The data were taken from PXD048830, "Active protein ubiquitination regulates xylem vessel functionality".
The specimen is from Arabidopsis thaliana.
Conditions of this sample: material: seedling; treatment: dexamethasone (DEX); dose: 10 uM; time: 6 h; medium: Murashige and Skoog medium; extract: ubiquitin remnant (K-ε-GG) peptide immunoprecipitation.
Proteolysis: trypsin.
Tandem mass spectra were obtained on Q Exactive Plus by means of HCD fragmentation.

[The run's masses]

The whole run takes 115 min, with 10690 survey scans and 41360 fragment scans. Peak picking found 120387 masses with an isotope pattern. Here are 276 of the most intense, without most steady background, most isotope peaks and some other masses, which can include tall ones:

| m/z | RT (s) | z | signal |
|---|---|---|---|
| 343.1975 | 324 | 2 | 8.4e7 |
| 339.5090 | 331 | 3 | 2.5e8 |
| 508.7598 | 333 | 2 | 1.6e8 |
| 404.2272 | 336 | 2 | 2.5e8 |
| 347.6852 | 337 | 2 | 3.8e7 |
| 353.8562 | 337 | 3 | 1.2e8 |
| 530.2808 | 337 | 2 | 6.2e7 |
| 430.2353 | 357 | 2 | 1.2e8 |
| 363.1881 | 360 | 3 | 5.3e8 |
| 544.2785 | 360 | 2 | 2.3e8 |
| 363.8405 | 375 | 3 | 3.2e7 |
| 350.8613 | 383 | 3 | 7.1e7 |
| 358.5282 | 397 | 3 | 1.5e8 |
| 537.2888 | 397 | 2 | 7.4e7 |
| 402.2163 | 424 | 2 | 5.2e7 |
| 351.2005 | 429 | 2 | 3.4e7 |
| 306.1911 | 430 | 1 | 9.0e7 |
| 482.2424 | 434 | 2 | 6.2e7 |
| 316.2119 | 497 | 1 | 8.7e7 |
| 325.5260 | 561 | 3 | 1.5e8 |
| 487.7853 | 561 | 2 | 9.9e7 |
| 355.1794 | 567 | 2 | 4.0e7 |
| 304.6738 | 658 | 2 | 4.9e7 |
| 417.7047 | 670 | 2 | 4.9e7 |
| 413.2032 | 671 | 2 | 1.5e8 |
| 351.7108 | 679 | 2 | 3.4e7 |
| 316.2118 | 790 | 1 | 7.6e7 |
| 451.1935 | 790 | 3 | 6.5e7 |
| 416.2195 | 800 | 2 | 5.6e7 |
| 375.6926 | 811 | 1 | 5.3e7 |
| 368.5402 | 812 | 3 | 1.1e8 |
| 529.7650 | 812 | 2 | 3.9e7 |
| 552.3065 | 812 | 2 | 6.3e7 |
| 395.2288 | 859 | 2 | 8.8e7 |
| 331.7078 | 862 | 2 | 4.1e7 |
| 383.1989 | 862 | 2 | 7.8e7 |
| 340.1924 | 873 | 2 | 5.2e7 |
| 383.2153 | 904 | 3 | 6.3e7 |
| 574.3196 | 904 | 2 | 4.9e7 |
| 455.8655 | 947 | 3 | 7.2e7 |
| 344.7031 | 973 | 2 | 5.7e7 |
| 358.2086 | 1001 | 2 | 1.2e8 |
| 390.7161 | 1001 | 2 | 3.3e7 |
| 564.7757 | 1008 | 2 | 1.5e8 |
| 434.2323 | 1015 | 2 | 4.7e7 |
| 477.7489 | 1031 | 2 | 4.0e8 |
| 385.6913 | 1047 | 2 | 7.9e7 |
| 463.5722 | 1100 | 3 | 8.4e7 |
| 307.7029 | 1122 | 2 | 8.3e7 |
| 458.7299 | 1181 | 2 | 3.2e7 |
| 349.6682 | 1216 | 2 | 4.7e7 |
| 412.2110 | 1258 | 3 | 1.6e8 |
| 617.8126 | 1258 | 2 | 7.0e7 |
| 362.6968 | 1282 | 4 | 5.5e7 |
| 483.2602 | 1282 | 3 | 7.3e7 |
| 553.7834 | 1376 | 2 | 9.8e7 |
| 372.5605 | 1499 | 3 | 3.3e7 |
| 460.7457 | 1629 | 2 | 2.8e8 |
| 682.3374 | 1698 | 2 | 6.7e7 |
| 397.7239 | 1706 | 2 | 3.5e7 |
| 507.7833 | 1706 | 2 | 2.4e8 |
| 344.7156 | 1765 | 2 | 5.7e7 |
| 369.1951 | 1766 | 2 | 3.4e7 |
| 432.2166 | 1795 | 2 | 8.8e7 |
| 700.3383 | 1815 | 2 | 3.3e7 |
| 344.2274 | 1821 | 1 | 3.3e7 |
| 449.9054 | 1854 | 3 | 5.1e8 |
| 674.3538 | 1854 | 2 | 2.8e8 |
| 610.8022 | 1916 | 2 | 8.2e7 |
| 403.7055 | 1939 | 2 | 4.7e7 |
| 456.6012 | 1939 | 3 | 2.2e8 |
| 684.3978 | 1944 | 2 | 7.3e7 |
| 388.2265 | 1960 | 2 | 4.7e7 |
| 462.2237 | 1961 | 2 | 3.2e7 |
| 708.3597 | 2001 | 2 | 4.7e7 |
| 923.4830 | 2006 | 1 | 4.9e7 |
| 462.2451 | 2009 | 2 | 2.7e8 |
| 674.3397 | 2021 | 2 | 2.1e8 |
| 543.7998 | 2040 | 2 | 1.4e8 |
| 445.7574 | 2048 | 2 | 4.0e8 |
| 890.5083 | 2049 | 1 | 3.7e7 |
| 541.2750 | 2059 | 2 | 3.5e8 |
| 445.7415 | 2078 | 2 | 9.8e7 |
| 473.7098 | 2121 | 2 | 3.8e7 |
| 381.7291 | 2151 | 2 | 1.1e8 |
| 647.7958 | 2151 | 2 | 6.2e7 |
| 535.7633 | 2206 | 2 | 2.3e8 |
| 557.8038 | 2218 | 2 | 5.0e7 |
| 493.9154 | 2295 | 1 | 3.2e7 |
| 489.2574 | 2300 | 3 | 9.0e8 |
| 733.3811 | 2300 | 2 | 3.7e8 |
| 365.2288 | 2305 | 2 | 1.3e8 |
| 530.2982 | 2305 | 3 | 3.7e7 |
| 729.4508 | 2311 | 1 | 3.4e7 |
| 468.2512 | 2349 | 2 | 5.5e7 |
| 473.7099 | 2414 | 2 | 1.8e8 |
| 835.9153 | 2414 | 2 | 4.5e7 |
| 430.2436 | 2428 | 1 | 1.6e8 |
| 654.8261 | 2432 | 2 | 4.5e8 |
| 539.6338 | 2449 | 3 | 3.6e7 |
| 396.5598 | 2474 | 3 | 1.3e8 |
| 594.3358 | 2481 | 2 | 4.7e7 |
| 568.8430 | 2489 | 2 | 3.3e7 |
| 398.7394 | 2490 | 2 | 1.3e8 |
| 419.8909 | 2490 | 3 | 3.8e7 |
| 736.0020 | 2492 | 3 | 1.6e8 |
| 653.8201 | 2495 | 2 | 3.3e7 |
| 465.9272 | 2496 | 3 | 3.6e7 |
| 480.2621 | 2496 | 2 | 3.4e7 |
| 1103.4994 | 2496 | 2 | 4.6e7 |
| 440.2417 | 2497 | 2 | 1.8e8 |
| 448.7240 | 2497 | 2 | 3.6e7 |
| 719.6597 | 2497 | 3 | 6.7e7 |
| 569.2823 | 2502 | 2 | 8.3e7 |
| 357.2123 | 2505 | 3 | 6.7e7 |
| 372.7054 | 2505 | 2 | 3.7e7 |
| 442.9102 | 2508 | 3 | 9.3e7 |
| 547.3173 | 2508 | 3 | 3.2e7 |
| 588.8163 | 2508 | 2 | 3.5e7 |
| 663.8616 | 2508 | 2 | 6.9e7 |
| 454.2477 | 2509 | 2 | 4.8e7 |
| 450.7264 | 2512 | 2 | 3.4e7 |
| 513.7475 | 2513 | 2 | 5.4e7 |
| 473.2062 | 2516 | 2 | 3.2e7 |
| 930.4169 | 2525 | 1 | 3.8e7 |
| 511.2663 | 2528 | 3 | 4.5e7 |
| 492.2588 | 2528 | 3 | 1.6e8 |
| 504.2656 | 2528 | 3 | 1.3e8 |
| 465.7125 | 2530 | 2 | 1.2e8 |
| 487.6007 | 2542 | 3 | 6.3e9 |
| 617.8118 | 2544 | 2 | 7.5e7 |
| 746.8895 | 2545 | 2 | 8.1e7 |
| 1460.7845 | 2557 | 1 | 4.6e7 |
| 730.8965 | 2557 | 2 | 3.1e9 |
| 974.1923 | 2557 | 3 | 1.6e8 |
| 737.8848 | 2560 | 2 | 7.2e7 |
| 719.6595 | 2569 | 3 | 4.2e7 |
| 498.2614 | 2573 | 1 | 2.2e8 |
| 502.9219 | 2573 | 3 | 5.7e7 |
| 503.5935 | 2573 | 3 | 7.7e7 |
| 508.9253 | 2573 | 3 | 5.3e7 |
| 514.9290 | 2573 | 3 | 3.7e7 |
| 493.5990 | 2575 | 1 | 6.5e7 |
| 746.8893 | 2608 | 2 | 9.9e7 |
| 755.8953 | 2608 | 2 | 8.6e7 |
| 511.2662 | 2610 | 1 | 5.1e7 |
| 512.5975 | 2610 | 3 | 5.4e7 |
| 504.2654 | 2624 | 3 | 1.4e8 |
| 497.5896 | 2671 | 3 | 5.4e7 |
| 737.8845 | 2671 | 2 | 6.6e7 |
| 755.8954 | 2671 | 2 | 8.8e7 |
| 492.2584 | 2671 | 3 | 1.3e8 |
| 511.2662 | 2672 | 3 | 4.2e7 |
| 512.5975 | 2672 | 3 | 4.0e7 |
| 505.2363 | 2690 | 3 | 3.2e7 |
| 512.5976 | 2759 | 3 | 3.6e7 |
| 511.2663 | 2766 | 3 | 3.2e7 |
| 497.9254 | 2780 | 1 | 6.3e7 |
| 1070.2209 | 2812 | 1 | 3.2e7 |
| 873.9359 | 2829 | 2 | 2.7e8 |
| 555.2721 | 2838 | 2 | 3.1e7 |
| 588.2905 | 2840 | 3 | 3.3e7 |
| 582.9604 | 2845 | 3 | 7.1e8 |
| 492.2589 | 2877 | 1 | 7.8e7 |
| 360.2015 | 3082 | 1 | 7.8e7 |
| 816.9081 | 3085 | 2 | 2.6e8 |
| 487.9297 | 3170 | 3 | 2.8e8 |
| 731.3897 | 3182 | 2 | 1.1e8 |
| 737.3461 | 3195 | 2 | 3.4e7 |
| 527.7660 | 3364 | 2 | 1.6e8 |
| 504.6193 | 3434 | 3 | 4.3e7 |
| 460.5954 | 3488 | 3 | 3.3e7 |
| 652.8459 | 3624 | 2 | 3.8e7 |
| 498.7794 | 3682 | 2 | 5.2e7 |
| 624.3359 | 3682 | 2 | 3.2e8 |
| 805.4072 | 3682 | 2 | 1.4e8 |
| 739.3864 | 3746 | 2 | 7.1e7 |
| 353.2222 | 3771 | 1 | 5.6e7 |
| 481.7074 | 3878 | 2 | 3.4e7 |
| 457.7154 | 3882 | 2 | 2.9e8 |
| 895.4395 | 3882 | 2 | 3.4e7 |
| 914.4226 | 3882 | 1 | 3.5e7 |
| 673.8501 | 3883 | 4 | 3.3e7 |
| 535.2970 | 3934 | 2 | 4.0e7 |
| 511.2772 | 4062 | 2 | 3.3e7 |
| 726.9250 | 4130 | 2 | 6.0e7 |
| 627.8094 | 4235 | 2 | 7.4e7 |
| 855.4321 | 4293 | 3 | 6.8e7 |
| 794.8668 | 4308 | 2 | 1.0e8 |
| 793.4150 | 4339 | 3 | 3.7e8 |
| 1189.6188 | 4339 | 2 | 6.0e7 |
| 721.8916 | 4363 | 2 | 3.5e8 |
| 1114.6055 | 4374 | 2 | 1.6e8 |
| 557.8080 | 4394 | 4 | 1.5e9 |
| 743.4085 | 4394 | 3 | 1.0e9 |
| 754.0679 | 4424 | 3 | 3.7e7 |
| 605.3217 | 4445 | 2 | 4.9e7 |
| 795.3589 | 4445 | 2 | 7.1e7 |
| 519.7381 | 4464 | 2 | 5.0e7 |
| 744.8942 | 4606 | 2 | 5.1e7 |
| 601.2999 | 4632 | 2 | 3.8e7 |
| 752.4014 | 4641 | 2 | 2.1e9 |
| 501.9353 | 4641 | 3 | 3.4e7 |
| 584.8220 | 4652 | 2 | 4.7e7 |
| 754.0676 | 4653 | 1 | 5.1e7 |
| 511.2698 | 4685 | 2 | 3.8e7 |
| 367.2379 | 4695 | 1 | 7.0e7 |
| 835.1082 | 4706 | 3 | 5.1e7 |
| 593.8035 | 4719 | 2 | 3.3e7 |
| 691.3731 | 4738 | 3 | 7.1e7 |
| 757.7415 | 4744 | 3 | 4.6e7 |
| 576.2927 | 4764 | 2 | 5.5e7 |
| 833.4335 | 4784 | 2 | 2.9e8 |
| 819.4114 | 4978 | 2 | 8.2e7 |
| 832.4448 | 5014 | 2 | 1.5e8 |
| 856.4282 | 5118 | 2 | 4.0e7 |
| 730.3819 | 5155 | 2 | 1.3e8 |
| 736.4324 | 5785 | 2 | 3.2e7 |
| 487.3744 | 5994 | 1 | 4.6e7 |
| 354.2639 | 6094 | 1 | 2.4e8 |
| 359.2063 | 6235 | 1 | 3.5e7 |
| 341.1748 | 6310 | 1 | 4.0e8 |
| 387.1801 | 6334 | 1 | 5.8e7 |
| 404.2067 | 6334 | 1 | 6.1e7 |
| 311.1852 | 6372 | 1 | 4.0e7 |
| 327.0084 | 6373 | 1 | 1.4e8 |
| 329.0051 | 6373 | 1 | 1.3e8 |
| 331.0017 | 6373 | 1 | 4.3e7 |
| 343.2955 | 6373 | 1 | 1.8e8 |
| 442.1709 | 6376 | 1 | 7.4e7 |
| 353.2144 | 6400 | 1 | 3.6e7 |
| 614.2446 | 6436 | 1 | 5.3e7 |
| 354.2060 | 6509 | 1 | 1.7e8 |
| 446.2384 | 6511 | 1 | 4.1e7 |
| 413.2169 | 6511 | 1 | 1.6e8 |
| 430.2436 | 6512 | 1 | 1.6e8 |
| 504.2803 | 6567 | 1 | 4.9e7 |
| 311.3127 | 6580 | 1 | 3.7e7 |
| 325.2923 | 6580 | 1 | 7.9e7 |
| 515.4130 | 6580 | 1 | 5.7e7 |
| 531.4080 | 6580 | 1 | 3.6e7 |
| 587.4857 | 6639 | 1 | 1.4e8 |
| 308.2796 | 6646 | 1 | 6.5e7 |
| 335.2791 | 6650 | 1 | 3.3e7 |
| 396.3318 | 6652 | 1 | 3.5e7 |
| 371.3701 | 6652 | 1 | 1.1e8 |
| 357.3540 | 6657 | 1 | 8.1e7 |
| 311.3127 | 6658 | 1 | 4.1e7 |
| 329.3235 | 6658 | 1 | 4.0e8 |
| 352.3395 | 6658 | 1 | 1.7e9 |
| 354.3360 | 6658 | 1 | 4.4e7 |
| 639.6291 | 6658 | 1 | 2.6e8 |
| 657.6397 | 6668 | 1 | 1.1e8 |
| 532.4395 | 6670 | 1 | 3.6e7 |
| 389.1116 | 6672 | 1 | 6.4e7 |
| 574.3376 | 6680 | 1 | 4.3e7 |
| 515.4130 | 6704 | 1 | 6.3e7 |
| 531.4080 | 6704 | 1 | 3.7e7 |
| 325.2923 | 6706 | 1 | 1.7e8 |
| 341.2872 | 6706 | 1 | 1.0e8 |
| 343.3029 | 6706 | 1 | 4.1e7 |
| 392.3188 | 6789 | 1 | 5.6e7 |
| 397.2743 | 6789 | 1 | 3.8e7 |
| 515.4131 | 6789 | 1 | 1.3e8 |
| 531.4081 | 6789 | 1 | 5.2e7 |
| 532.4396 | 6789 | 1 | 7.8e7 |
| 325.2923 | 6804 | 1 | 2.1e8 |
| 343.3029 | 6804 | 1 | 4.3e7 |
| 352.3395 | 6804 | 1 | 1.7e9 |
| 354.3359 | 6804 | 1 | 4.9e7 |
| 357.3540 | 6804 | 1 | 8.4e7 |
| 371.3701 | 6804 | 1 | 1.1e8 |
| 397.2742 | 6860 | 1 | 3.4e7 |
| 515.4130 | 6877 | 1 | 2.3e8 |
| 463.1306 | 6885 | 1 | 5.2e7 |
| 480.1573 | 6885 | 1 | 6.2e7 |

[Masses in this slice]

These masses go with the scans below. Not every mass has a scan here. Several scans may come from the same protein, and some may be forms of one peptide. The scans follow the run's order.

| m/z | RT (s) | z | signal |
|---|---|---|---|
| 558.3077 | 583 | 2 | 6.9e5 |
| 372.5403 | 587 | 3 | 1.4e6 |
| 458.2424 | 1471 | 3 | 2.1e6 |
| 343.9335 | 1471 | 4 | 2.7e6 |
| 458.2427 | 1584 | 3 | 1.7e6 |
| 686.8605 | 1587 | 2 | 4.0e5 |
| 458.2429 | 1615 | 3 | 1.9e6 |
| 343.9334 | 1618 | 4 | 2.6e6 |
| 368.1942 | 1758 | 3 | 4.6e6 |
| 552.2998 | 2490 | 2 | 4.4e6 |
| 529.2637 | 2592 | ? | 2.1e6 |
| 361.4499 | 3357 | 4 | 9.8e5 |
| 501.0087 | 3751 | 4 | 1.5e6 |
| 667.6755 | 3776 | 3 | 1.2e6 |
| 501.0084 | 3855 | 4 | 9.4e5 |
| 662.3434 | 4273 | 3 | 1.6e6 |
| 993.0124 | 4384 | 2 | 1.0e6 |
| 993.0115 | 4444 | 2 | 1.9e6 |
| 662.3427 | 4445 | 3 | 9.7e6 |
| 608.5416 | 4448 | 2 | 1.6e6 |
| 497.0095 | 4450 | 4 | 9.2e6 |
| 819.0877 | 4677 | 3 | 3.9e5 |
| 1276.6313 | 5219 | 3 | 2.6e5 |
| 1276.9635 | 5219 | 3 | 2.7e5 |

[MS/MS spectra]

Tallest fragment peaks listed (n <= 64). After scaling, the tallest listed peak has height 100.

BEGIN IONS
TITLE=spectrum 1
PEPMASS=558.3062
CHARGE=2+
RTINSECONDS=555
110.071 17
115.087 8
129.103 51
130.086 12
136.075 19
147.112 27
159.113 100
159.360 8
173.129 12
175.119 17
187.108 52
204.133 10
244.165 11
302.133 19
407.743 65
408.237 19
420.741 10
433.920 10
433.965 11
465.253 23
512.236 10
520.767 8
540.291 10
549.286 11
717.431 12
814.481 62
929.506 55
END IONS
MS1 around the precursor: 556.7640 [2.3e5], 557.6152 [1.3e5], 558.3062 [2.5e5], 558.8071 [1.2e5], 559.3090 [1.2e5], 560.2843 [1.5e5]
Ion assignments:
159.113	a2
407.743	y6^2
814.481	y6
929.506	y7
187.108	b2
129.103	y1-18
147.112	y1
465.253	y7^2
302.133	b3
717.431	y5
130.086	y1-17
Interpretation: SVDPTK(gg)QVK
Estimated confidence: secure
Protein: V-type proton ATPase subunit a2 (VHA-a2, Q9SJT7)

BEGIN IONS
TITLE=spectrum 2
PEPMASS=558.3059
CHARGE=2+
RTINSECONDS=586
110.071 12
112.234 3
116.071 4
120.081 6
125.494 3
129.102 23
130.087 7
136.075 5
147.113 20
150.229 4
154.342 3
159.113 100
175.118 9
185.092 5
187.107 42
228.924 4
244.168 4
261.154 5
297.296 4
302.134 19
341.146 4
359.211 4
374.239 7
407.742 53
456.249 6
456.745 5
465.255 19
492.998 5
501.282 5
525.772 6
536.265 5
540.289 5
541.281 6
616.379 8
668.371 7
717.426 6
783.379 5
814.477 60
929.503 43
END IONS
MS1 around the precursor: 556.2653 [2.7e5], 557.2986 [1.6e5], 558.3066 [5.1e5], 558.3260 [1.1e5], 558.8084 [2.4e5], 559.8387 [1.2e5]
The same precursor as scan 1. The peaks in common include that scan's b2, b3, y1, y5, y6, y6^2, y7 and y7^2.
Ion assignments:
159.113	a2
814.477	y6
407.742	y6^2
929.503	y7
187.107	b2
129.102	y1-18
147.113	y1
302.134	b3
465.255	y7^2
616.379	y4
668.371	internal-PTK(gg)QV
130.087	y1-17
374.239	y3
717.426	y5
456.249	y7-18^2
456.745	y7-17^2
Interpretation: SVDPTK(gg)QVK
Estimated confidence: secure
Protein: V-type proton ATPase subunit a2 (VHA-a2, Q9SJT7)

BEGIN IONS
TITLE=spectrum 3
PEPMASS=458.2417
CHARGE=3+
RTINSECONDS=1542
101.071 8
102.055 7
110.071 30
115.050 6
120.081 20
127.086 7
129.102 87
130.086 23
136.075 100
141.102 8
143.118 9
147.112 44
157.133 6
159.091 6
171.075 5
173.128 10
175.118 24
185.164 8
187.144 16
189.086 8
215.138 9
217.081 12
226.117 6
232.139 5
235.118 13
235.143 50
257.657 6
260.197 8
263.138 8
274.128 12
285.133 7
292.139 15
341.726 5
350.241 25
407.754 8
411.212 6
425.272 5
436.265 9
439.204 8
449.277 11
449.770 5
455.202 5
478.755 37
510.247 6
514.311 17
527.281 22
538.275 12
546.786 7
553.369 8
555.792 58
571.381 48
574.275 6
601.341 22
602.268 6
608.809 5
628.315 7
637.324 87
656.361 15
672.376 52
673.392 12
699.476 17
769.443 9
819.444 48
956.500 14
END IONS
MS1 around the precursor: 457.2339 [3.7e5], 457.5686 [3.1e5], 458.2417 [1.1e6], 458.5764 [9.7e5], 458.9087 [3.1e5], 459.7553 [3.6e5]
Ion assignments:
136.075	imm. Y
637.324	y10^2
555.792	y9^2
672.376	y5
235.143	a2
819.444	y6
478.755	y7^2
110.071	imm. H
175.118	y1
527.281	y8^2
601.341	y4
120.081	imm. F
514.311	y3
292.139	internal-GPH
956.500	y7
235.118	internal-PH
439.204	internal-GPHF
263.138	b2
285.133	internal-HF
628.315	y10-18^2
546.786	y9-18^2
257.657	y3^2
455.202	internal-YGPH
Interpretation: VYGPHFASPK(gg)R
Estimated confidence: secure
Protein: Glutathione S-transferase F9 (GSTF9, O80852)

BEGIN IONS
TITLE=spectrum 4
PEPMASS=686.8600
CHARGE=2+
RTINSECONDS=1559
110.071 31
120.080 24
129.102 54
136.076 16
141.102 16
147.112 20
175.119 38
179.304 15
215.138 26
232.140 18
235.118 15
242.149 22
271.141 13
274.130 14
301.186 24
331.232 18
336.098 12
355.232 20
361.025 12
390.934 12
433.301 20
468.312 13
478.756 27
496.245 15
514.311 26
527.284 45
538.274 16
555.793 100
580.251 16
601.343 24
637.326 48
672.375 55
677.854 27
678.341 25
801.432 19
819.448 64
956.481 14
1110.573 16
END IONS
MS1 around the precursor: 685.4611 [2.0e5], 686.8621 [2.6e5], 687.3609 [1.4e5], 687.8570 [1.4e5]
Same neutral mass as scan 3, in a different charge state and at about the same time. Recurring here: scan 3's y3, y4, y5, y6, y7^2, y8^2, y9^2 and y10^2.
Ion assignments:
555.793	y9^2
819.448	y6
672.375	y5
637.326	y10^2
527.284	y8^2
175.119	y1
110.071	imm. H
677.854	p-18^2
478.756	y7^2
514.311	y3
678.341	p-17^2
120.080	imm. F
601.343	y4
801.432	y6-18
136.076	imm. Y
1110.573	y9
235.118	internal-PH
956.481	b9
Interpretation: VYGPHFASPK(gg)R
Estimated confidence: secure
Protein: Glutathione S-transferase F9 (GSTF9, O80852)

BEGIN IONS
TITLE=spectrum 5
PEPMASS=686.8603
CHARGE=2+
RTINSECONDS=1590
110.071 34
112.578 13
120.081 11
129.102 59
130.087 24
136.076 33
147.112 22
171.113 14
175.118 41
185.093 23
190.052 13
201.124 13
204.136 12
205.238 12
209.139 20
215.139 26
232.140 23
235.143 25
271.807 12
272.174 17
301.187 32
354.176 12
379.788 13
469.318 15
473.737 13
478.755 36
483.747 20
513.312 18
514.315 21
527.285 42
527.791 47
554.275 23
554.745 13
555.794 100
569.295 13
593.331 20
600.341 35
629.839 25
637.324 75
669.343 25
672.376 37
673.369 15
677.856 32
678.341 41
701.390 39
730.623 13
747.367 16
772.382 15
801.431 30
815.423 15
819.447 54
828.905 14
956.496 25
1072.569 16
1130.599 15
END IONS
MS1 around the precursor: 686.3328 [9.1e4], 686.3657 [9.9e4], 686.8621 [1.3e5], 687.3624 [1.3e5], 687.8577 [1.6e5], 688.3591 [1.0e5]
Same precursor as scan 4. Recurring here: scan 4's y1, y3, y5, y6, y7^2, y8^2, y9^2 and y10^2.
Ion assignments:
555.794	y9^2
637.324	y10^2
819.447	y6
527.791	y8^2 iso1
527.285	y8^2
678.341	p-17^2
175.118	y1
672.376	y5
478.755	y7^2
110.071	imm. H
136.076	imm. Y
677.856	p-18^2
801.431	y6-18
235.143	a2
956.496	y7
554.275	b5
185.093	internal-SP
514.315	y3
772.382	b7
120.081	imm. F
Interpretation: VYGPHFASPK(gg)R
Estimated confidence: secure
Protein: Glutathione S-transferase F9 (GSTF9, O80852)

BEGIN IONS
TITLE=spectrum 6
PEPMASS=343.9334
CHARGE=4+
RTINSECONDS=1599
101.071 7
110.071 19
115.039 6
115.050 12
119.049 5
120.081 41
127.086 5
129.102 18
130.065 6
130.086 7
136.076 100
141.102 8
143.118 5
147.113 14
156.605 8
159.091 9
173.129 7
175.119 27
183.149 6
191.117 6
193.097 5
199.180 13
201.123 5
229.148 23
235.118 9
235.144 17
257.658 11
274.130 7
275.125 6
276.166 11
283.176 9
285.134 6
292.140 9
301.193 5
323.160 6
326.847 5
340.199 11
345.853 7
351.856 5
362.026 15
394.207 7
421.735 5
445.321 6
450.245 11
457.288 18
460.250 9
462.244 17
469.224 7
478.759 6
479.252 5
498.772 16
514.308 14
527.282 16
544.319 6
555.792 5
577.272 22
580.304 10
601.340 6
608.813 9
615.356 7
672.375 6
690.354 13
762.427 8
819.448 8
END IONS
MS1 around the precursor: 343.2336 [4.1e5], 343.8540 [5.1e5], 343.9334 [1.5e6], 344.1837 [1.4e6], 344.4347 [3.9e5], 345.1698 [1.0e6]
Same neutral mass as scan 4, in a different charge state. Recurring here: that scan's y1, y3, y4, y5, y6, y7^2, y8^2 and y9^2.
Ion assignments:
136.076	imm. Y
120.081	imm. F
175.119	y1
110.071	imm. H
235.144	a2
527.282	y8^2
514.308	y3
257.658	y3^2
292.140	internal-GPH
819.448	y6
601.340	y4
478.759	y7^2
672.375	y5
351.856	y8^3
555.792	y9^2
Interpretation: VYGPHFASPK(gg)R
Estimated confidence: secure
Protein: Glutathione S-transferase F9 (GSTF9, O80852)

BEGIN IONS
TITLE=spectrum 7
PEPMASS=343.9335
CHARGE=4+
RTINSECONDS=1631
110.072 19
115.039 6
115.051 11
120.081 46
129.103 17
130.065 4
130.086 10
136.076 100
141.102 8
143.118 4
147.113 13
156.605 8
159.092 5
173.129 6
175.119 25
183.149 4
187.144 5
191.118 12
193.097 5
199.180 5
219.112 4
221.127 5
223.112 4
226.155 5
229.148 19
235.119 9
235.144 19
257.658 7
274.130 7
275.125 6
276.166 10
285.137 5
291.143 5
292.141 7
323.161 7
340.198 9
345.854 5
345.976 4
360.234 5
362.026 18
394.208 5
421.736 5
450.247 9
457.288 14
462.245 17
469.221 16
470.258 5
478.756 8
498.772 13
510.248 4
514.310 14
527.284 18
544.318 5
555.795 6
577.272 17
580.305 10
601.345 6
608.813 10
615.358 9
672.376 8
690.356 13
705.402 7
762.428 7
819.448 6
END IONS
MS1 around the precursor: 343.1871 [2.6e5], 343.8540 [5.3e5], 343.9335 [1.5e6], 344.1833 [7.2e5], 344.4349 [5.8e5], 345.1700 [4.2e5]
The same precursor as scan 6. Shared peaks include scan 6's y3, y3^2, y4, y5, y6, y7^2, y8^2 and y9^2.
Ion assignments:
136.076	imm. Y
120.081	imm. F
175.119	y1
110.072	imm. H
235.144	a2
527.284	y8^2
514.310	y3
191.118	internal-FA-28
235.119	internal-PH
340.198	internal-PK(gg)
672.376	y5
478.756	y7^2
292.141	internal-GPH
257.658	y3^2
555.795	y9^2
601.345	y4
819.448	y6
285.137	internal-HF
219.112	internal-FA
Interpretation: VYGPHFASPK(gg)R
Estimated confidence: secure
Protein: Glutathione S-transferase F9 (GSTF9, O80852)

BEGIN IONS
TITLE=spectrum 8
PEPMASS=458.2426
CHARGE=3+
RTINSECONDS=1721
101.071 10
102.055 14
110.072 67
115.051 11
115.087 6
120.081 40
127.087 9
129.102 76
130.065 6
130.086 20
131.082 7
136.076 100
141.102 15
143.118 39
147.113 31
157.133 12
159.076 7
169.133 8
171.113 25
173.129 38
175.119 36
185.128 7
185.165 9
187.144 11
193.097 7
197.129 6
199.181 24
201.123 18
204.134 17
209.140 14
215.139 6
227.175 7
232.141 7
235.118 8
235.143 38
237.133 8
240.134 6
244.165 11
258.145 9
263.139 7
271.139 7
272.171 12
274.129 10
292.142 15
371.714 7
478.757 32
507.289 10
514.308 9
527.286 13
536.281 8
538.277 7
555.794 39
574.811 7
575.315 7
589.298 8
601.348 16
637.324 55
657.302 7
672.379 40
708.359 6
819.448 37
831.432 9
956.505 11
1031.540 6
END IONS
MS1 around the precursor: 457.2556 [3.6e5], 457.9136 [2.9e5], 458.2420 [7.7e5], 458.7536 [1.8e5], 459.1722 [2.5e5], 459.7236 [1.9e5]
Same neutral mass as scan 5, at another charge, but 2 min later. Shared peaks include that scan's y3, y5, y6, y7, y7^2, y8^2, y9^2 and y10^2.
Ion assignments:
136.076	imm. Y
110.072	imm. H
637.324	y10^2
672.379	y5
120.081	imm. F
555.794	y9^2
235.143	a2
819.448	y6
175.119	y1
478.757	y7^2
601.348	y4
292.142	internal-GPH
527.286	y8^2
956.505	y7
514.308	y3
235.118	internal-PH
263.139	b2
131.082	internal-AS-28
159.076	internal-AS
Interpretation: VYGPHFASPK(gg)R
Estimated confidence: secure
Protein: Glutathione S-transferase F9 (GSTF9, O80852)

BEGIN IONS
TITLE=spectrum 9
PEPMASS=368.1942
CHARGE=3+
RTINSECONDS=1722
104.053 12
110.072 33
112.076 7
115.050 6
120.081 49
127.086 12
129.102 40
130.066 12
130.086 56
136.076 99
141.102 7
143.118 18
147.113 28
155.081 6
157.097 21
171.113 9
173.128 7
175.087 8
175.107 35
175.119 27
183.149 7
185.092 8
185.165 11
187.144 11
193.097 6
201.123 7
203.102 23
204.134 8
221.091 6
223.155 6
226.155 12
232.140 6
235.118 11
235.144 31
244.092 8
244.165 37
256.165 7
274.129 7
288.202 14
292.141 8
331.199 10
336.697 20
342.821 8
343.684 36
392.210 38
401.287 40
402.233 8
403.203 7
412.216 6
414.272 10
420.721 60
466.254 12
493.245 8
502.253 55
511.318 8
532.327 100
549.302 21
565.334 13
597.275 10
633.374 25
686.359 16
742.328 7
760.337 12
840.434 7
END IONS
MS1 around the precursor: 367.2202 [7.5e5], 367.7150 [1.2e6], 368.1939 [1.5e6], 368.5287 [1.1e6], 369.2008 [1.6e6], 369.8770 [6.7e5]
Against scan 3, this peptide measures about 270.14 Da lighter. Moved by the same mass: that scan's y3 to 244.165 (y2 here), y4 to 331.199 (y3 here), y5 to 402.233 (y4 here), y6 to 549.302 (y5 here), y7 to 686.359 (y6 here).
Ion assignments:
136.076	imm. Y
420.721	y8^2
130.086	y1-17
502.253	y9^2
120.081	imm. F
129.102	y1-18
392.210	y7^2
244.165	y2
343.684	y6^2
110.072	imm. H
235.144	a2
147.113	y1
157.097	y3-18^2
549.302	y5
686.359	y6
226.155	y2-18
127.086	internal-GP-28
235.118	internal-PH
331.199	y3
402.233	y4
185.092	internal-SP
493.245	y9-18^2
292.141	internal-GPH
840.434	y8
155.081	internal-GP
193.097	internal-YG-28
221.091	internal-YG
Interpretation: VYGPHFASPK
Estimated confidence: secure
Protein: Glutathione S-transferase F9 (GSTF9, O80852)

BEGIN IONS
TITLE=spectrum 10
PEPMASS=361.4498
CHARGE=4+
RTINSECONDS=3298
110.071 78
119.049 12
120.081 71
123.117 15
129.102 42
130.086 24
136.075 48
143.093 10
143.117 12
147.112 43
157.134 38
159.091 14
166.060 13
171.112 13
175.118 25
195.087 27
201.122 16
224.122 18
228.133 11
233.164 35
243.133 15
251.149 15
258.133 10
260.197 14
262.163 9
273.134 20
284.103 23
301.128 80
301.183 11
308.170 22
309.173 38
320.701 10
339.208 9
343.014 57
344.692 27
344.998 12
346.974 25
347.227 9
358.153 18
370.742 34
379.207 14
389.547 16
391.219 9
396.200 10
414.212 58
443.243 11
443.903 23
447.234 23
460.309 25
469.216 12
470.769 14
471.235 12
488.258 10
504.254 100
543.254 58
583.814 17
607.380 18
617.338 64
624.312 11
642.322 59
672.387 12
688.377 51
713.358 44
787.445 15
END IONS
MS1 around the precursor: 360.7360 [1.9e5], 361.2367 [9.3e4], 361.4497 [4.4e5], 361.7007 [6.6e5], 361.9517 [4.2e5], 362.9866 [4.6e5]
Ion assignments:
504.254	y4
110.071	imm. H
617.338	y5
414.212	b3
543.254	internal-YHLE
688.377	y6
136.075	imm. Y
147.112	y1
129.102	y1-18
309.173	y5^2
344.692	y6^2
130.086	y1-17
447.234	y3
443.903	y11^3
308.170	internal-LGH
224.122	y3^2
583.814	y10^2
389.547	y10^3
787.445	y7
379.207	internal-ALGH
471.235	internal-LGHY
396.200	b3-18
Interpretation: LYHLEVALGHYK
Estimated confidence: secure
Protein: Glutathione S-transferase DHAR2 (DHAR2, Q9FRL8)

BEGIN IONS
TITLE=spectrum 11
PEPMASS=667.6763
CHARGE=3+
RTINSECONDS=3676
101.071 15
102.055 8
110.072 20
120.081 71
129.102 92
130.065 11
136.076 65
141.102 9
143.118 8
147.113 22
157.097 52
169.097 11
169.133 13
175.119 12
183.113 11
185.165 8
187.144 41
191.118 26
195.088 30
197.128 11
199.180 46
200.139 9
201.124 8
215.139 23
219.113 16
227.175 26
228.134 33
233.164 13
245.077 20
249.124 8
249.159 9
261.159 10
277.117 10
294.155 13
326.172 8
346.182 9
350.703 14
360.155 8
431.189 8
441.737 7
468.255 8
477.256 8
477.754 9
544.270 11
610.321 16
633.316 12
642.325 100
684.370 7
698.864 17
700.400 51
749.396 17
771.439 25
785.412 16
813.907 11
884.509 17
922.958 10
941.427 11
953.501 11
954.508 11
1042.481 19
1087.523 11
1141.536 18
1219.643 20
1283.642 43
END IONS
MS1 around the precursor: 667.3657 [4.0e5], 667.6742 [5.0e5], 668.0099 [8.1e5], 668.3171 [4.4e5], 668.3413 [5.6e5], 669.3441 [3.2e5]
Ion assignments:
642.325	y10^2
129.102	a2
120.081	imm. F
157.097	b2
1283.642	y10
187.144	internal-TI-28
228.134	b3
191.118	internal-AF-28
215.139	internal-TI
147.113	y1
110.072	imm. H
1219.643	y10-64
749.396	y12^2
698.864	y11^2
610.321	y10-64^2
219.113	internal-AF
169.133	internal-PV-28
633.316	y10-18^2
197.128	internal-PV
1087.523	y8
813.907	y13^2
544.270	y8^2
277.117	internal-FE
922.958	y15^2
477.754	y7-18^2
200.139	a3
249.124	internal-FE-28
102.055	imm. E
Interpretation: GVAFETIPVDLM(ox)K(gg)GEHK
Estimated confidence: secure
Protein: Glutathione S-transferase F9 (GSTF9, O80852)

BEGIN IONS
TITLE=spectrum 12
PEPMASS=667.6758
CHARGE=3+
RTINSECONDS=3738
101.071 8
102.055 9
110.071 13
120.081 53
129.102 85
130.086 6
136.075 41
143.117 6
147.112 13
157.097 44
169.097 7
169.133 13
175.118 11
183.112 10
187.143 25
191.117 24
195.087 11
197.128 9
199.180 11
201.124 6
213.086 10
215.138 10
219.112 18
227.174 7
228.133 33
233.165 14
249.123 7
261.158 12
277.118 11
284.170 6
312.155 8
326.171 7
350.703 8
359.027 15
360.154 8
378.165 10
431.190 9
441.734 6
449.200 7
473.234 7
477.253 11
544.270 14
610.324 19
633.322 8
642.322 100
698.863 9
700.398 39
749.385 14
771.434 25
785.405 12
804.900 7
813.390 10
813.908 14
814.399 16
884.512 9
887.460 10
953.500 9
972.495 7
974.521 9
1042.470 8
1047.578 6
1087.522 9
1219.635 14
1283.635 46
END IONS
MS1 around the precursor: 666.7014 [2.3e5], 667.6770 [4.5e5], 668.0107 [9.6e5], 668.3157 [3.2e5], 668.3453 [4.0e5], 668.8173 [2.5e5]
Same precursor as scan 11. Shared peaks include scan 11's b3, y1, y8, y10, y10^2, y11^2, y12^2 and y13^2.
Ion assignments:
642.322	y10^2
129.102	a2
120.081	imm. F
1283.635	y10
157.097	b2
228.133	b3
187.143	internal-TI-28
191.117	internal-AF-28
610.324	y10-64^2
219.112	internal-AF
1219.635	y10-64
813.908	y13^2
749.385	y12^2
110.071	imm. H
169.133	internal-PV-28
147.112	y1
277.118	internal-FE
378.165	internal-FET
215.138	internal-TI
102.055	imm. E
698.863	y11^2
197.128	internal-PV
1087.522	y8
360.154	internal-FET-18
312.155	internal-PVD
633.322	y10-18^2
249.123	internal-FE-28
972.495	y7
804.900	y13-18^2
449.200	internal-AFET
130.086	y1-17
284.170	y2
Interpretation: GVAFETIPVDLM(ox)K(gg)GEHK
Estimated confidence: secure
Protein: Glutathione S-transferase F9 (GSTF9, O80852)

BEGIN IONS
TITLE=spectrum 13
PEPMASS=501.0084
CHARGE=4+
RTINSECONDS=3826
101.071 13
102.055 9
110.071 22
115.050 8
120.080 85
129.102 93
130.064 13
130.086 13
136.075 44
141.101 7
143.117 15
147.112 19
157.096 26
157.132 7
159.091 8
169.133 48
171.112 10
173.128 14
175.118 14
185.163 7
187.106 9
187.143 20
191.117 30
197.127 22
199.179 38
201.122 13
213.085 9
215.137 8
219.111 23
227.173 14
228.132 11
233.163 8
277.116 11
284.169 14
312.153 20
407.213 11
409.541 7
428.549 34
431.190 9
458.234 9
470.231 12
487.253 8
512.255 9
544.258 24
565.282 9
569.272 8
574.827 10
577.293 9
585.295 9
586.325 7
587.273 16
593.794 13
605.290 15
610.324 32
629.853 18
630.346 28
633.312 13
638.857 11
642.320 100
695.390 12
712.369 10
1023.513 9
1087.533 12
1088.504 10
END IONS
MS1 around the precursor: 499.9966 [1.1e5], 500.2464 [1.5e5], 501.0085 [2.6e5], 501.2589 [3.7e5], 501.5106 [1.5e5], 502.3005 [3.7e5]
The same neutral mass as scan 12, in a different charge state. The peaks in common include that scan's b2, b3, y1, y2 and y10^2.
Ion assignments:
642.320	y10^2
129.102	a2
120.080	imm. F
169.133	internal-PV-28
428.549	y10^3
610.324	y10-64^2
191.117	internal-AF-28
157.096	b2
544.258	y8^2
219.111	internal-AF
197.127	internal-PV
110.071	imm. H
187.143	internal-TI-28
312.153	internal-PVD
147.112	y1
587.273	b6-18
605.290	b6
143.117	internal-VA-28
284.169	y2
593.794	y9^2
130.086	y1-17
633.312	y10-18^2
470.231	y4
228.132	b3
277.116	internal-FE
712.369	y5
171.112	internal-VA
1023.513	y8-64
577.293	a6
102.055	imm. E
215.137	internal-TI
Interpretation: GVAFETIPVDLM(ox)K(gg)GEHK
Estimated confidence: secure
Protein: Glutathione S-transferase F9 (GSTF9, O80852)

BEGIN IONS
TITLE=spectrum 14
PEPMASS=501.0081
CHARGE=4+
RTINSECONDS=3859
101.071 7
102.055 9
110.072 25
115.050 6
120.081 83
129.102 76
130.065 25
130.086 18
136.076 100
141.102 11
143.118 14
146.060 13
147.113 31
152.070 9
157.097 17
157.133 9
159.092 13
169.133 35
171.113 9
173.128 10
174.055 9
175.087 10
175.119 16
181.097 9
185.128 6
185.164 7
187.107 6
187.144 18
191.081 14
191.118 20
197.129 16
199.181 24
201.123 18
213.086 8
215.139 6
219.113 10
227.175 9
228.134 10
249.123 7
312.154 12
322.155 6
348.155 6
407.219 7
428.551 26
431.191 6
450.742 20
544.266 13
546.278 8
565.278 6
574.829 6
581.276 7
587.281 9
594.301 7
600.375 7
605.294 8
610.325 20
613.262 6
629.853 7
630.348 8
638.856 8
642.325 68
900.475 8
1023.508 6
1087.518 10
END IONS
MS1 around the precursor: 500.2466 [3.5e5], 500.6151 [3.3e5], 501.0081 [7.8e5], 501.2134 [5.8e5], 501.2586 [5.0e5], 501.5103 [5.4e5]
Same precursor as scan 13. Recurring here: that scan's b2, b3, b6, y1, y8^2, y10^2 and y10^3.
Ion assignments:
120.081	imm. F
129.102	a2
642.325	y10^2
147.113	y1
428.551	y10^3
110.072	imm. H
610.325	y10-64^2
130.086	y1-17
157.097	b2
544.266	y8^2
312.154	internal-PVD
1087.518	y8
228.134	b3
102.055	imm. E
587.281	b6-18
605.294	b6
348.155	internal-AFE
Interpretation: GVAFETIPVDLM(ox)K(gg)GEHK
Estimated confidence: probable
Protein: Glutathione S-transferase F9 (GSTF9, O80852)

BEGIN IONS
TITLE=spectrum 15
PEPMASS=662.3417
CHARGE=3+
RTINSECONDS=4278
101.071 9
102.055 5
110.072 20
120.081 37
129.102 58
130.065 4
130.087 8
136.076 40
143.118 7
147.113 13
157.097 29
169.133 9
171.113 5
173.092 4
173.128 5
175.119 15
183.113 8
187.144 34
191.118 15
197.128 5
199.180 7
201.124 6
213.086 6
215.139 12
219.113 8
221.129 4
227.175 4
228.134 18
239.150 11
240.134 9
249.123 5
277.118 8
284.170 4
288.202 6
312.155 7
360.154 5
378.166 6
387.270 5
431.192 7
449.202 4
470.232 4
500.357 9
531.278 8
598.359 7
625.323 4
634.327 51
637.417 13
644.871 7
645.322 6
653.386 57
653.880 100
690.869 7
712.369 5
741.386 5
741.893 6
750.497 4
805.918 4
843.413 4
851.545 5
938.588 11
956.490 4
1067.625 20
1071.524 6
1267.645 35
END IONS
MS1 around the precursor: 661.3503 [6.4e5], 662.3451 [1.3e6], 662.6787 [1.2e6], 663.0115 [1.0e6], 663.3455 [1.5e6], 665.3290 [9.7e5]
Compared with scan 14, the neutral mass is about 16.00 Da lighter. The peaks in common include that scan's b2, b3 and y1. Shifted by that mass, divided by the ion's charge: that scan's y8 to 1071.524, y10^2 to 634.327.
Ion assignments:
129.102	a2
634.327	y10^2
120.081	imm. F
1267.645	y10
157.097	b2
110.072	imm. H
228.134	b3
147.113	y1
130.087	y1-17
312.155	internal-PVD
690.869	y11^2
1071.524	y8
741.893	y12^2 iso1
378.166	internal-FET
741.386	y12^2
102.055	imm. E
360.154	internal-FET-18
712.369	y5
449.202	internal-AFET
625.323	y10-18^2
805.918	y13^2
470.232	y4
956.490	y7
843.413	y6
284.170	y2
Interpretation: GVAFETIPVDLMK(gg)GEHK
Estimated confidence: secure
Protein: Glutathione S-transferase F9 (GSTF9, O80852)

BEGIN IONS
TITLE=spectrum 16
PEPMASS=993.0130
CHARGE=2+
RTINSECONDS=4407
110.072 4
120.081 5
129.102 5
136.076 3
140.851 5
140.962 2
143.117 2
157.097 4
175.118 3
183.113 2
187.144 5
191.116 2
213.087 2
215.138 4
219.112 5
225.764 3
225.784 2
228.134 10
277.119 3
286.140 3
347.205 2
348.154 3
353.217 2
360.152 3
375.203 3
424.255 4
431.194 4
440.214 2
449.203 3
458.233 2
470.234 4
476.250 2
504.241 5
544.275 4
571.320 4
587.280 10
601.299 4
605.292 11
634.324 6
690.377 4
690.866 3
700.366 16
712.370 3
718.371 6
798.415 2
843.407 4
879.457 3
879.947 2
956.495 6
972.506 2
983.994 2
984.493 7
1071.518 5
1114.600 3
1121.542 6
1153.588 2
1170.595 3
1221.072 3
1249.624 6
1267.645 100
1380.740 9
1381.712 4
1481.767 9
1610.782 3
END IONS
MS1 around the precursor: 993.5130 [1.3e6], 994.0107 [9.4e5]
Same neutral mass as scan 15, at another charge, but 2 min later. Recurring here: scan 15's y4, y5, y6, y7, y8, y10, y10^2 and y11^2.
Ion assignments:
1267.645	y10
700.366	b7-18
605.292	b6
228.134	b3
587.280	b6-18
1481.767	y12
1380.740	y11
984.493	p-17^2
718.371	b7
634.324	y10^2
1249.624	y10-18
956.495	y7
1071.518	y8
219.112	internal-AF
187.144	internal-TI-28
120.081	imm. F
129.102	a2
504.241	b5
470.234	y4
215.138	internal-TI
157.097	b2
690.377	a7
110.072	imm. H
843.407	y6
690.866	y11^2
449.203	internal-AFET
277.119	internal-FE
879.457	y14^2
375.203	b4
348.154	internal-AFE
712.370	y5
1170.595	y9
983.994	p-18^2
347.205	a4
476.250	a5
798.415	internal-PVDLMK(gg)
191.116	internal-AF-28
Interpretation: GVAFETIPVDLMK(gg)GEHK
Estimated confidence: secure
Protein: Glutathione S-transferase F9 (GSTF9, O80852)

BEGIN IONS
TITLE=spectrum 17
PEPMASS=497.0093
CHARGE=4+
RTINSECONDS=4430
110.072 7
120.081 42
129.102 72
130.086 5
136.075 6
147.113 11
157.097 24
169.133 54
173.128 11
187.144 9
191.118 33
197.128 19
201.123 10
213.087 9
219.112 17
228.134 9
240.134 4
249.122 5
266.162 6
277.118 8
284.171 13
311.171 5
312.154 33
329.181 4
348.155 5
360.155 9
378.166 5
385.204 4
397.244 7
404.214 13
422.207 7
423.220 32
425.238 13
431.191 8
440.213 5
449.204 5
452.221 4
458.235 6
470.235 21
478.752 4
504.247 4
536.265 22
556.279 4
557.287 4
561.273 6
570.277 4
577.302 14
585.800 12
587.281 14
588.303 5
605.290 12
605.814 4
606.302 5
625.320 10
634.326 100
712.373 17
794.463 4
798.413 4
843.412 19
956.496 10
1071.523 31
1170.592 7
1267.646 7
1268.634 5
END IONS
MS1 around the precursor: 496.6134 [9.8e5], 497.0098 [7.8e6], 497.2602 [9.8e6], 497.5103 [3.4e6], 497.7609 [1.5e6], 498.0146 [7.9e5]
Same neutral mass as scan 16, in a different charge state and at about the same time. The peaks in common include that scan's y4, y5, y6, y7, y8, y9, y10 and y10^2.
Ion assignments:
634.326	y10^2
129.102	a2
169.133	internal-PV-28
120.081	imm. F
312.154	internal-PVD
191.118	internal-AF-28
423.220	y10^3
1071.523	y8
157.097	b2
536.265	y8^2
470.235	y4
843.412	y6
197.128	internal-PV
712.373	y5
219.112	internal-AF
587.281	b6-18
284.171	y2
425.238	internal-IPVD
585.800	y9^2
605.290	b6
147.113	y1
956.496	y7
625.320	y10-18^2
360.155	internal-FET-18
228.134	b3
277.118	internal-FE
1267.646	y10
1170.592	y9
110.072	imm. H
422.207	y6^2
266.162	y2-18
378.166	internal-FET
348.155	internal-AFE
249.122	internal-FE-28
449.204	internal-AFET
130.086	y1-17
452.221	y4-18
478.752	y7^2
798.413	internal-PVDLMK(gg)
504.247	b5
556.279	internal-PVDLM
Interpretation: GVAFETIPVDLMK(gg)GEHK
Estimated confidence: secure
Protein: Glutathione S-transferase F9 (GSTF9, O80852)

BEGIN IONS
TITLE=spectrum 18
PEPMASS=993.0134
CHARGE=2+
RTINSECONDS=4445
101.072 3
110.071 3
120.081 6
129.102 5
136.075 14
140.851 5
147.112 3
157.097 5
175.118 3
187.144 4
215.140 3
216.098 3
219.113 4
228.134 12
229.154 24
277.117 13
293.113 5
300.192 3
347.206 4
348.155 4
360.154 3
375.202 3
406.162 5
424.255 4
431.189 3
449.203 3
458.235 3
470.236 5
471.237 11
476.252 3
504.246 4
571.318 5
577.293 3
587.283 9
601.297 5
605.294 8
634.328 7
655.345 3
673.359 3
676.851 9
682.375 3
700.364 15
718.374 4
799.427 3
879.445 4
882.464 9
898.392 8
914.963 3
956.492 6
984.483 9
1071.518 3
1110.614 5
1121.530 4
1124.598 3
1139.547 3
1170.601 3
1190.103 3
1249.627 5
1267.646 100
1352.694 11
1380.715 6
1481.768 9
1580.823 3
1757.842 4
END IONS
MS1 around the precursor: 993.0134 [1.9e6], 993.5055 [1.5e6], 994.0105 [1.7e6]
Same precursor as scan 16. The peaks in common include that scan's y7, y8, y9, y10, y10^2, y11, y12 and y14^2.
Ion assignments:
1267.646	y10
700.364	b7-18
277.117	internal-FE
228.134	b3
1481.768	y12
984.483	p-17^2
587.283	b6-18
605.294	b6
634.328	y10^2
956.492	y7
120.081	imm. F
1380.715	y11
129.102	a2
157.097	b2
470.236	y4
1249.627	y10-18
348.155	internal-AFE
718.374	b7
187.144	internal-TI-28
219.113	internal-AF
504.246	b5
347.206	a4
879.445	y14^2
110.071	imm. H
215.140	internal-TI
1071.518	y8
577.293	y9-17^2
476.252	a5
1170.601	y9
375.202	b4
1124.598	b11-18
449.203	internal-AFET
914.963	y15^2
147.112	y1
Interpretation: GVAFETIPVDLMK(gg)GEHK
Estimated confidence: secure
Protein: Glutathione S-transferase F9 (GSTF9, O80852)

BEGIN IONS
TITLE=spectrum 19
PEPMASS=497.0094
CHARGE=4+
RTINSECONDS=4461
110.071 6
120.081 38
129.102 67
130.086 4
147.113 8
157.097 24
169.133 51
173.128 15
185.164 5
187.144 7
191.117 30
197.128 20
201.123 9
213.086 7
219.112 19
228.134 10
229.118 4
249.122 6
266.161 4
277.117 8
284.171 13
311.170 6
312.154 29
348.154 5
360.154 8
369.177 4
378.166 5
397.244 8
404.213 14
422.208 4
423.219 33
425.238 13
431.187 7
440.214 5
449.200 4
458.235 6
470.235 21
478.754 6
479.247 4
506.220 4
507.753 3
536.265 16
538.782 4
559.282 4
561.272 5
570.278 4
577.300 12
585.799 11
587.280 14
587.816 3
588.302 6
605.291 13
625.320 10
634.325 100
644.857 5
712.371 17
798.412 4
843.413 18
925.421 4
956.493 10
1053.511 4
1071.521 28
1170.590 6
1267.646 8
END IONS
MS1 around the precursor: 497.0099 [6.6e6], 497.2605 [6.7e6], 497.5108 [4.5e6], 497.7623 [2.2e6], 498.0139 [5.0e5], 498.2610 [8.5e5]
The same precursor as scan 17. Shared peaks include that scan's y7^2, y8, y8^2, y9, y9^2, y10, y10^2 and y10^3.
Ion assignments:
634.325	y10^2
129.102	a2
169.133	internal-PV-28
120.081	imm. F
423.219	y10^3
191.117	internal-AF-28
312.154	internal-PVD
1071.521	y8
157.097	b2
470.235	y4
197.128	internal-PV
219.112	internal-AF
843.413	y6
712.371	y5
536.265	y8^2
587.280	b6-18
605.291	b6
425.238	internal-IPVD
284.171	y2
577.300	a6
585.799	y9^2
625.320	y10-18^2
956.493	y7
228.134	b3
201.123	internal-DL-28
277.117	internal-FE
1267.646	y10
147.113	y1
360.154	internal-FET-18
110.071	imm. H
478.754	y7^2
1170.590	y9
249.122	internal-FE-28
378.166	internal-FET
348.154	internal-AFE
266.161	y2-18
798.412	internal-PVDLMK(gg)
449.200	internal-AFET
130.086	y1-17
1053.511	y8-18
422.208	y6^2
229.118	internal-DL
Interpretation: GVAFETIPVDLMK(gg)GEHK
Estimated confidence: secure
Protein: Glutathione S-transferase F9 (GSTF9, O80852)

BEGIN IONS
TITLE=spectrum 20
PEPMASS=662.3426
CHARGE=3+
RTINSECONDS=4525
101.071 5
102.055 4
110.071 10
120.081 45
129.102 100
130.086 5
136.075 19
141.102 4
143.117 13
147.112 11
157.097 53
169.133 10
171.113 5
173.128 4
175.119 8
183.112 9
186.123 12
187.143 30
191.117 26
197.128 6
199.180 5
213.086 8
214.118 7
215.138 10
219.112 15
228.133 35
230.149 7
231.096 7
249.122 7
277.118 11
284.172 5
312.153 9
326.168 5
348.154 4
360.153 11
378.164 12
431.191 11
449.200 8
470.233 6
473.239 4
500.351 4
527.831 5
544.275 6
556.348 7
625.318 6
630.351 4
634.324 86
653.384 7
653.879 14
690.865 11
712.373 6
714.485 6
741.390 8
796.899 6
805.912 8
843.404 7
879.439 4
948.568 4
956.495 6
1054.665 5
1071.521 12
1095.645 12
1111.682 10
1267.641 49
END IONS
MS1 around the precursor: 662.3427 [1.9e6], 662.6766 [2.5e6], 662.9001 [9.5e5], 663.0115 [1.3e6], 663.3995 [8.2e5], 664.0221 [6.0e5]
Same neutral mass as scan 17, at another charge, but 2 min later. Shared peaks include scan 17's y2, y4, y5, y6, y7, y8, y10 and y10^2.
Ion assignments:
129.102	a2
634.324	y10^2
157.097	b2
1267.641	y10
120.081	imm. F
228.133	b3
187.143	internal-TI-28
191.117	internal-AF-28
219.112	internal-AF
143.117	internal-VA-28
1071.521	y8
378.164	internal-FET
360.153	internal-FET-18
690.865	y11^2
147.112	y1
277.118	internal-FE
169.133	internal-PV-28
215.138	internal-TI
110.071	imm. H
312.153	internal-PVD
449.200	internal-AFET
213.086	internal-ET-18
805.912	y13^2
741.390	y12^2
843.404	y6
231.096	internal-ET
249.122	internal-FE-28
712.373	y5
470.233	y4
625.318	y10-18^2
956.495	y7
796.899	y13-18^2
197.128	internal-PV
130.086	y1-17
171.113	internal-VA
284.172	y2
348.154	internal-AFE
879.439	y14^2
102.055	imm. E
Interpretation: GVAFETIPVDLMK(gg)GEHK
Estimated confidence: secure
Protein: Glutathione S-transferase F9 (GSTF9, O80852)

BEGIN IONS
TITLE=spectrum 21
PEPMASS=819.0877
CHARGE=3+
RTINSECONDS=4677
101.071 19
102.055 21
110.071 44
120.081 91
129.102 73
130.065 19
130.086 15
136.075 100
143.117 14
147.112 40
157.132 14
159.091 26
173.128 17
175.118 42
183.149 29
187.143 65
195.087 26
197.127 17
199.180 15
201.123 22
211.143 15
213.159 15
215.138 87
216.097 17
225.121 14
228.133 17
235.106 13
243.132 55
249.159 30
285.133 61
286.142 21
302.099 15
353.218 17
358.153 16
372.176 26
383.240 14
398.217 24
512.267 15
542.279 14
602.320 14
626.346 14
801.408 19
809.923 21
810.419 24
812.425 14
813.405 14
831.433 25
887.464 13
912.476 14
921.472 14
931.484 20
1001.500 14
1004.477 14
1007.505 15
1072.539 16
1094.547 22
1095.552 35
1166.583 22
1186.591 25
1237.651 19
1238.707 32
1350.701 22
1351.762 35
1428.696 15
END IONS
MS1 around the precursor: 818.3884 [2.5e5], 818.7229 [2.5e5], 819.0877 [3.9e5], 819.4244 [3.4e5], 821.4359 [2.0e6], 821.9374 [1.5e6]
Ion assignments:
215.138	a2
243.132	b2
175.118	y1
372.176	b3
1186.591	y9
102.055	imm. E
101.071	imm. Q
1072.539	y8
1428.696	y11
225.121	b2-18
812.425	y13-17^2
1001.500	y7
912.476	y15-17^2
887.464	y6
Interpretation: LEELEAELVEINANNDK(gg)LQR selected as M+1
Estimated confidence: probable
Protein: V-type proton ATPase subunit a2 (VHA-a2, Q9SJT7)

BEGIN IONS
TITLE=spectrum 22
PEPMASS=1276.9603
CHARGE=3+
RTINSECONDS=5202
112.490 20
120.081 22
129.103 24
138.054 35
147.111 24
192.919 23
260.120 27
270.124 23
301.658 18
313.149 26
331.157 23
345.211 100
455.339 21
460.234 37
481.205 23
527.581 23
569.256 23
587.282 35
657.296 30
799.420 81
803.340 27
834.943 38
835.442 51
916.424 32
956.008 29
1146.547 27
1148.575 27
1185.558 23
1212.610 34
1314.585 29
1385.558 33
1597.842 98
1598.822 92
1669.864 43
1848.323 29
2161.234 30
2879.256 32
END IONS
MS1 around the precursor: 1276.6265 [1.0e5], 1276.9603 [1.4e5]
Ion assignments:
345.211	y3
1597.842	y13
799.420	y13^2
835.442	y14^2 iso1
834.943	y14^2
460.234	y4
587.282	b6
1212.610	y21^2
916.424	b9
657.296	b7-17
956.008	y16^2
803.340	b8
260.120	b3
1146.547	b11
313.149	b4-18
147.111	y1
129.103	y1-18
569.256	b6-18
331.157	b4
Interpretation: SATAQQSEIETEQVGEDLLEAPLLQEEK(gg)SVDPTK selected as M+2
Estimated confidence: favoured
Lower-ranked matches: SATAQQSEIETEQ(deam)VGEDLLEAPLLQEEK(gg)SVDPTK selected as M+1 (outside chance)
Protein: V-type proton ATPase subunit a2 (VHA-a2, Q9SJT7)

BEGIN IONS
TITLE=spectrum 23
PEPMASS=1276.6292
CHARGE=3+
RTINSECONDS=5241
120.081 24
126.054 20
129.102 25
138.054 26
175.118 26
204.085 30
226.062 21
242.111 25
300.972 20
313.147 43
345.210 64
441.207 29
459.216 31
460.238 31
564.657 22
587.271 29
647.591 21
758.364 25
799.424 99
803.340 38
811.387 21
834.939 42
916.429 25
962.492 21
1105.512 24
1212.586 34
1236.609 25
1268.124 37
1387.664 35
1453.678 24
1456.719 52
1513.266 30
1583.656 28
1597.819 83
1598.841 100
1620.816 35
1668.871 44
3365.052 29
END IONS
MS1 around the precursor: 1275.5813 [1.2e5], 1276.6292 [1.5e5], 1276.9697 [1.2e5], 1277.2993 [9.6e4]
Ion assignments:
799.424	y13^2
1597.819	y13
345.210	y3
1668.871	y14
313.147	b4-18
834.939	y14^2
803.340	b8
1268.124	y22-17^2
1620.816	y28^2
460.238	y4
459.216	b5
441.207	b5-18
587.271	b6
129.102	y1-18
242.111	b3-18
916.429	b9
Interpretation: SATAQQSEIETEQVGEDLLEAPLLQEEK(gg)SVDPTK selected as M+1
Estimated confidence: uncertain
Protein: V-type proton ATPase subunit a2 (VHA-a2, Q9SJT7), if the peptide is right

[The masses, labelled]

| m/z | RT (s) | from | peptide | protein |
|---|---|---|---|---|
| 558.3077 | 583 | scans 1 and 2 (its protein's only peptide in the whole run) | SVDPTK(gg)QVK | VHA-a2 (rests on one peptide) |
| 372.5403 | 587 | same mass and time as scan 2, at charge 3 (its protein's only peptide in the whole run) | SVDPTK(gg)QVK | VHA-a2 (rests on one peptide) |
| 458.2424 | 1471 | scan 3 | VYGPHFASPK(gg)R | GSTF9 |
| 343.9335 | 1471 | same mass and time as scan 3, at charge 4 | VYGPHFASPK(gg)R | GSTF9 |
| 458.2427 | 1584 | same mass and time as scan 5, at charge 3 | VYGPHFASPK(gg)R | GSTF9 |
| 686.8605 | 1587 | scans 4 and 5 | VYGPHFASPK(gg)R | GSTF9 |
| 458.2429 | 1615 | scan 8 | VYGPHFASPK(gg)R | GSTF9 |
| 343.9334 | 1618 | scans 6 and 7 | VYGPHFASPK(gg)R | GSTF9 |
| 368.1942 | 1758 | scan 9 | VYGPHFASPK | GSTF9 |
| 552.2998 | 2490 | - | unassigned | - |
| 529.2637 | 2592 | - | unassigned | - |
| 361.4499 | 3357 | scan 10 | LYHLEVALGHYK | DHAR2 |
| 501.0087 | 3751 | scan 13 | GVAFETIPVDLM(ox)K(gg)GEHK | GSTF9 |
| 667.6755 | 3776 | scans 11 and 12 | GVAFETIPVDLM(ox)K(gg)GEHK | GSTF9 |
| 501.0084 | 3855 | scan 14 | GVAFETIPVDLM(ox)K(gg)GEHK | GSTF9 |
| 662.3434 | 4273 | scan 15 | GVAFETIPVDLMK(gg)GEHK | GSTF9 |
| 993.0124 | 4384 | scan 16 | GVAFETIPVDLMK(gg)GEHK | GSTF9 |
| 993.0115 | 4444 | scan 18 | GVAFETIPVDLMK(gg)GEHK | GSTF9 |
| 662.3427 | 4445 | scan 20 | GVAFETIPVDLMK(gg)GEHK | GSTF9 |
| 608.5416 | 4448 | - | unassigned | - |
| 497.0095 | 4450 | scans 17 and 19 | GVAFETIPVDLMK(gg)GEHK | GSTF9 |
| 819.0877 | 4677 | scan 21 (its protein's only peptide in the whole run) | LEELEAELVEINANNDK(gg)LQR selected as M+1 | VHA-a2 (rests on one peptide) |
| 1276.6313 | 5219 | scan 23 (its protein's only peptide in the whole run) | SATAQQSEIETEQVGEDLLEAPLLQEEK(gg)SVDPTK selected as M+1 (uncertain) | VHA-a2, if the peptide is right (rests on one peptide) |
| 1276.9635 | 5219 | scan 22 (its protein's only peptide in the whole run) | SATAQQSEIETEQVGEDLLEAPLLQEEK(gg)SVDPTK selected as M+2 (uncertain) | VHA-a2 (rests on one peptide) |

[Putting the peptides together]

- Scans 1, 2, 21 and 22: 3 peptides of V-type proton ATPase subunit a2 (VHA-a2, Q9SJT7). These scans cover residues 111-130 and 155-191 of its 821 residues. Scan 23 may belong here too.
- Scans 3, 4, 5, 6, 7, 8, 9, 11, 12, 13, 14, 15, 16, 17, 18, 19 and 20: 3 peptides of Glutathione S-transferase F9 (GSTF9, O80852). These scans cover residues 5-15 and 24-40 of its 215 residues.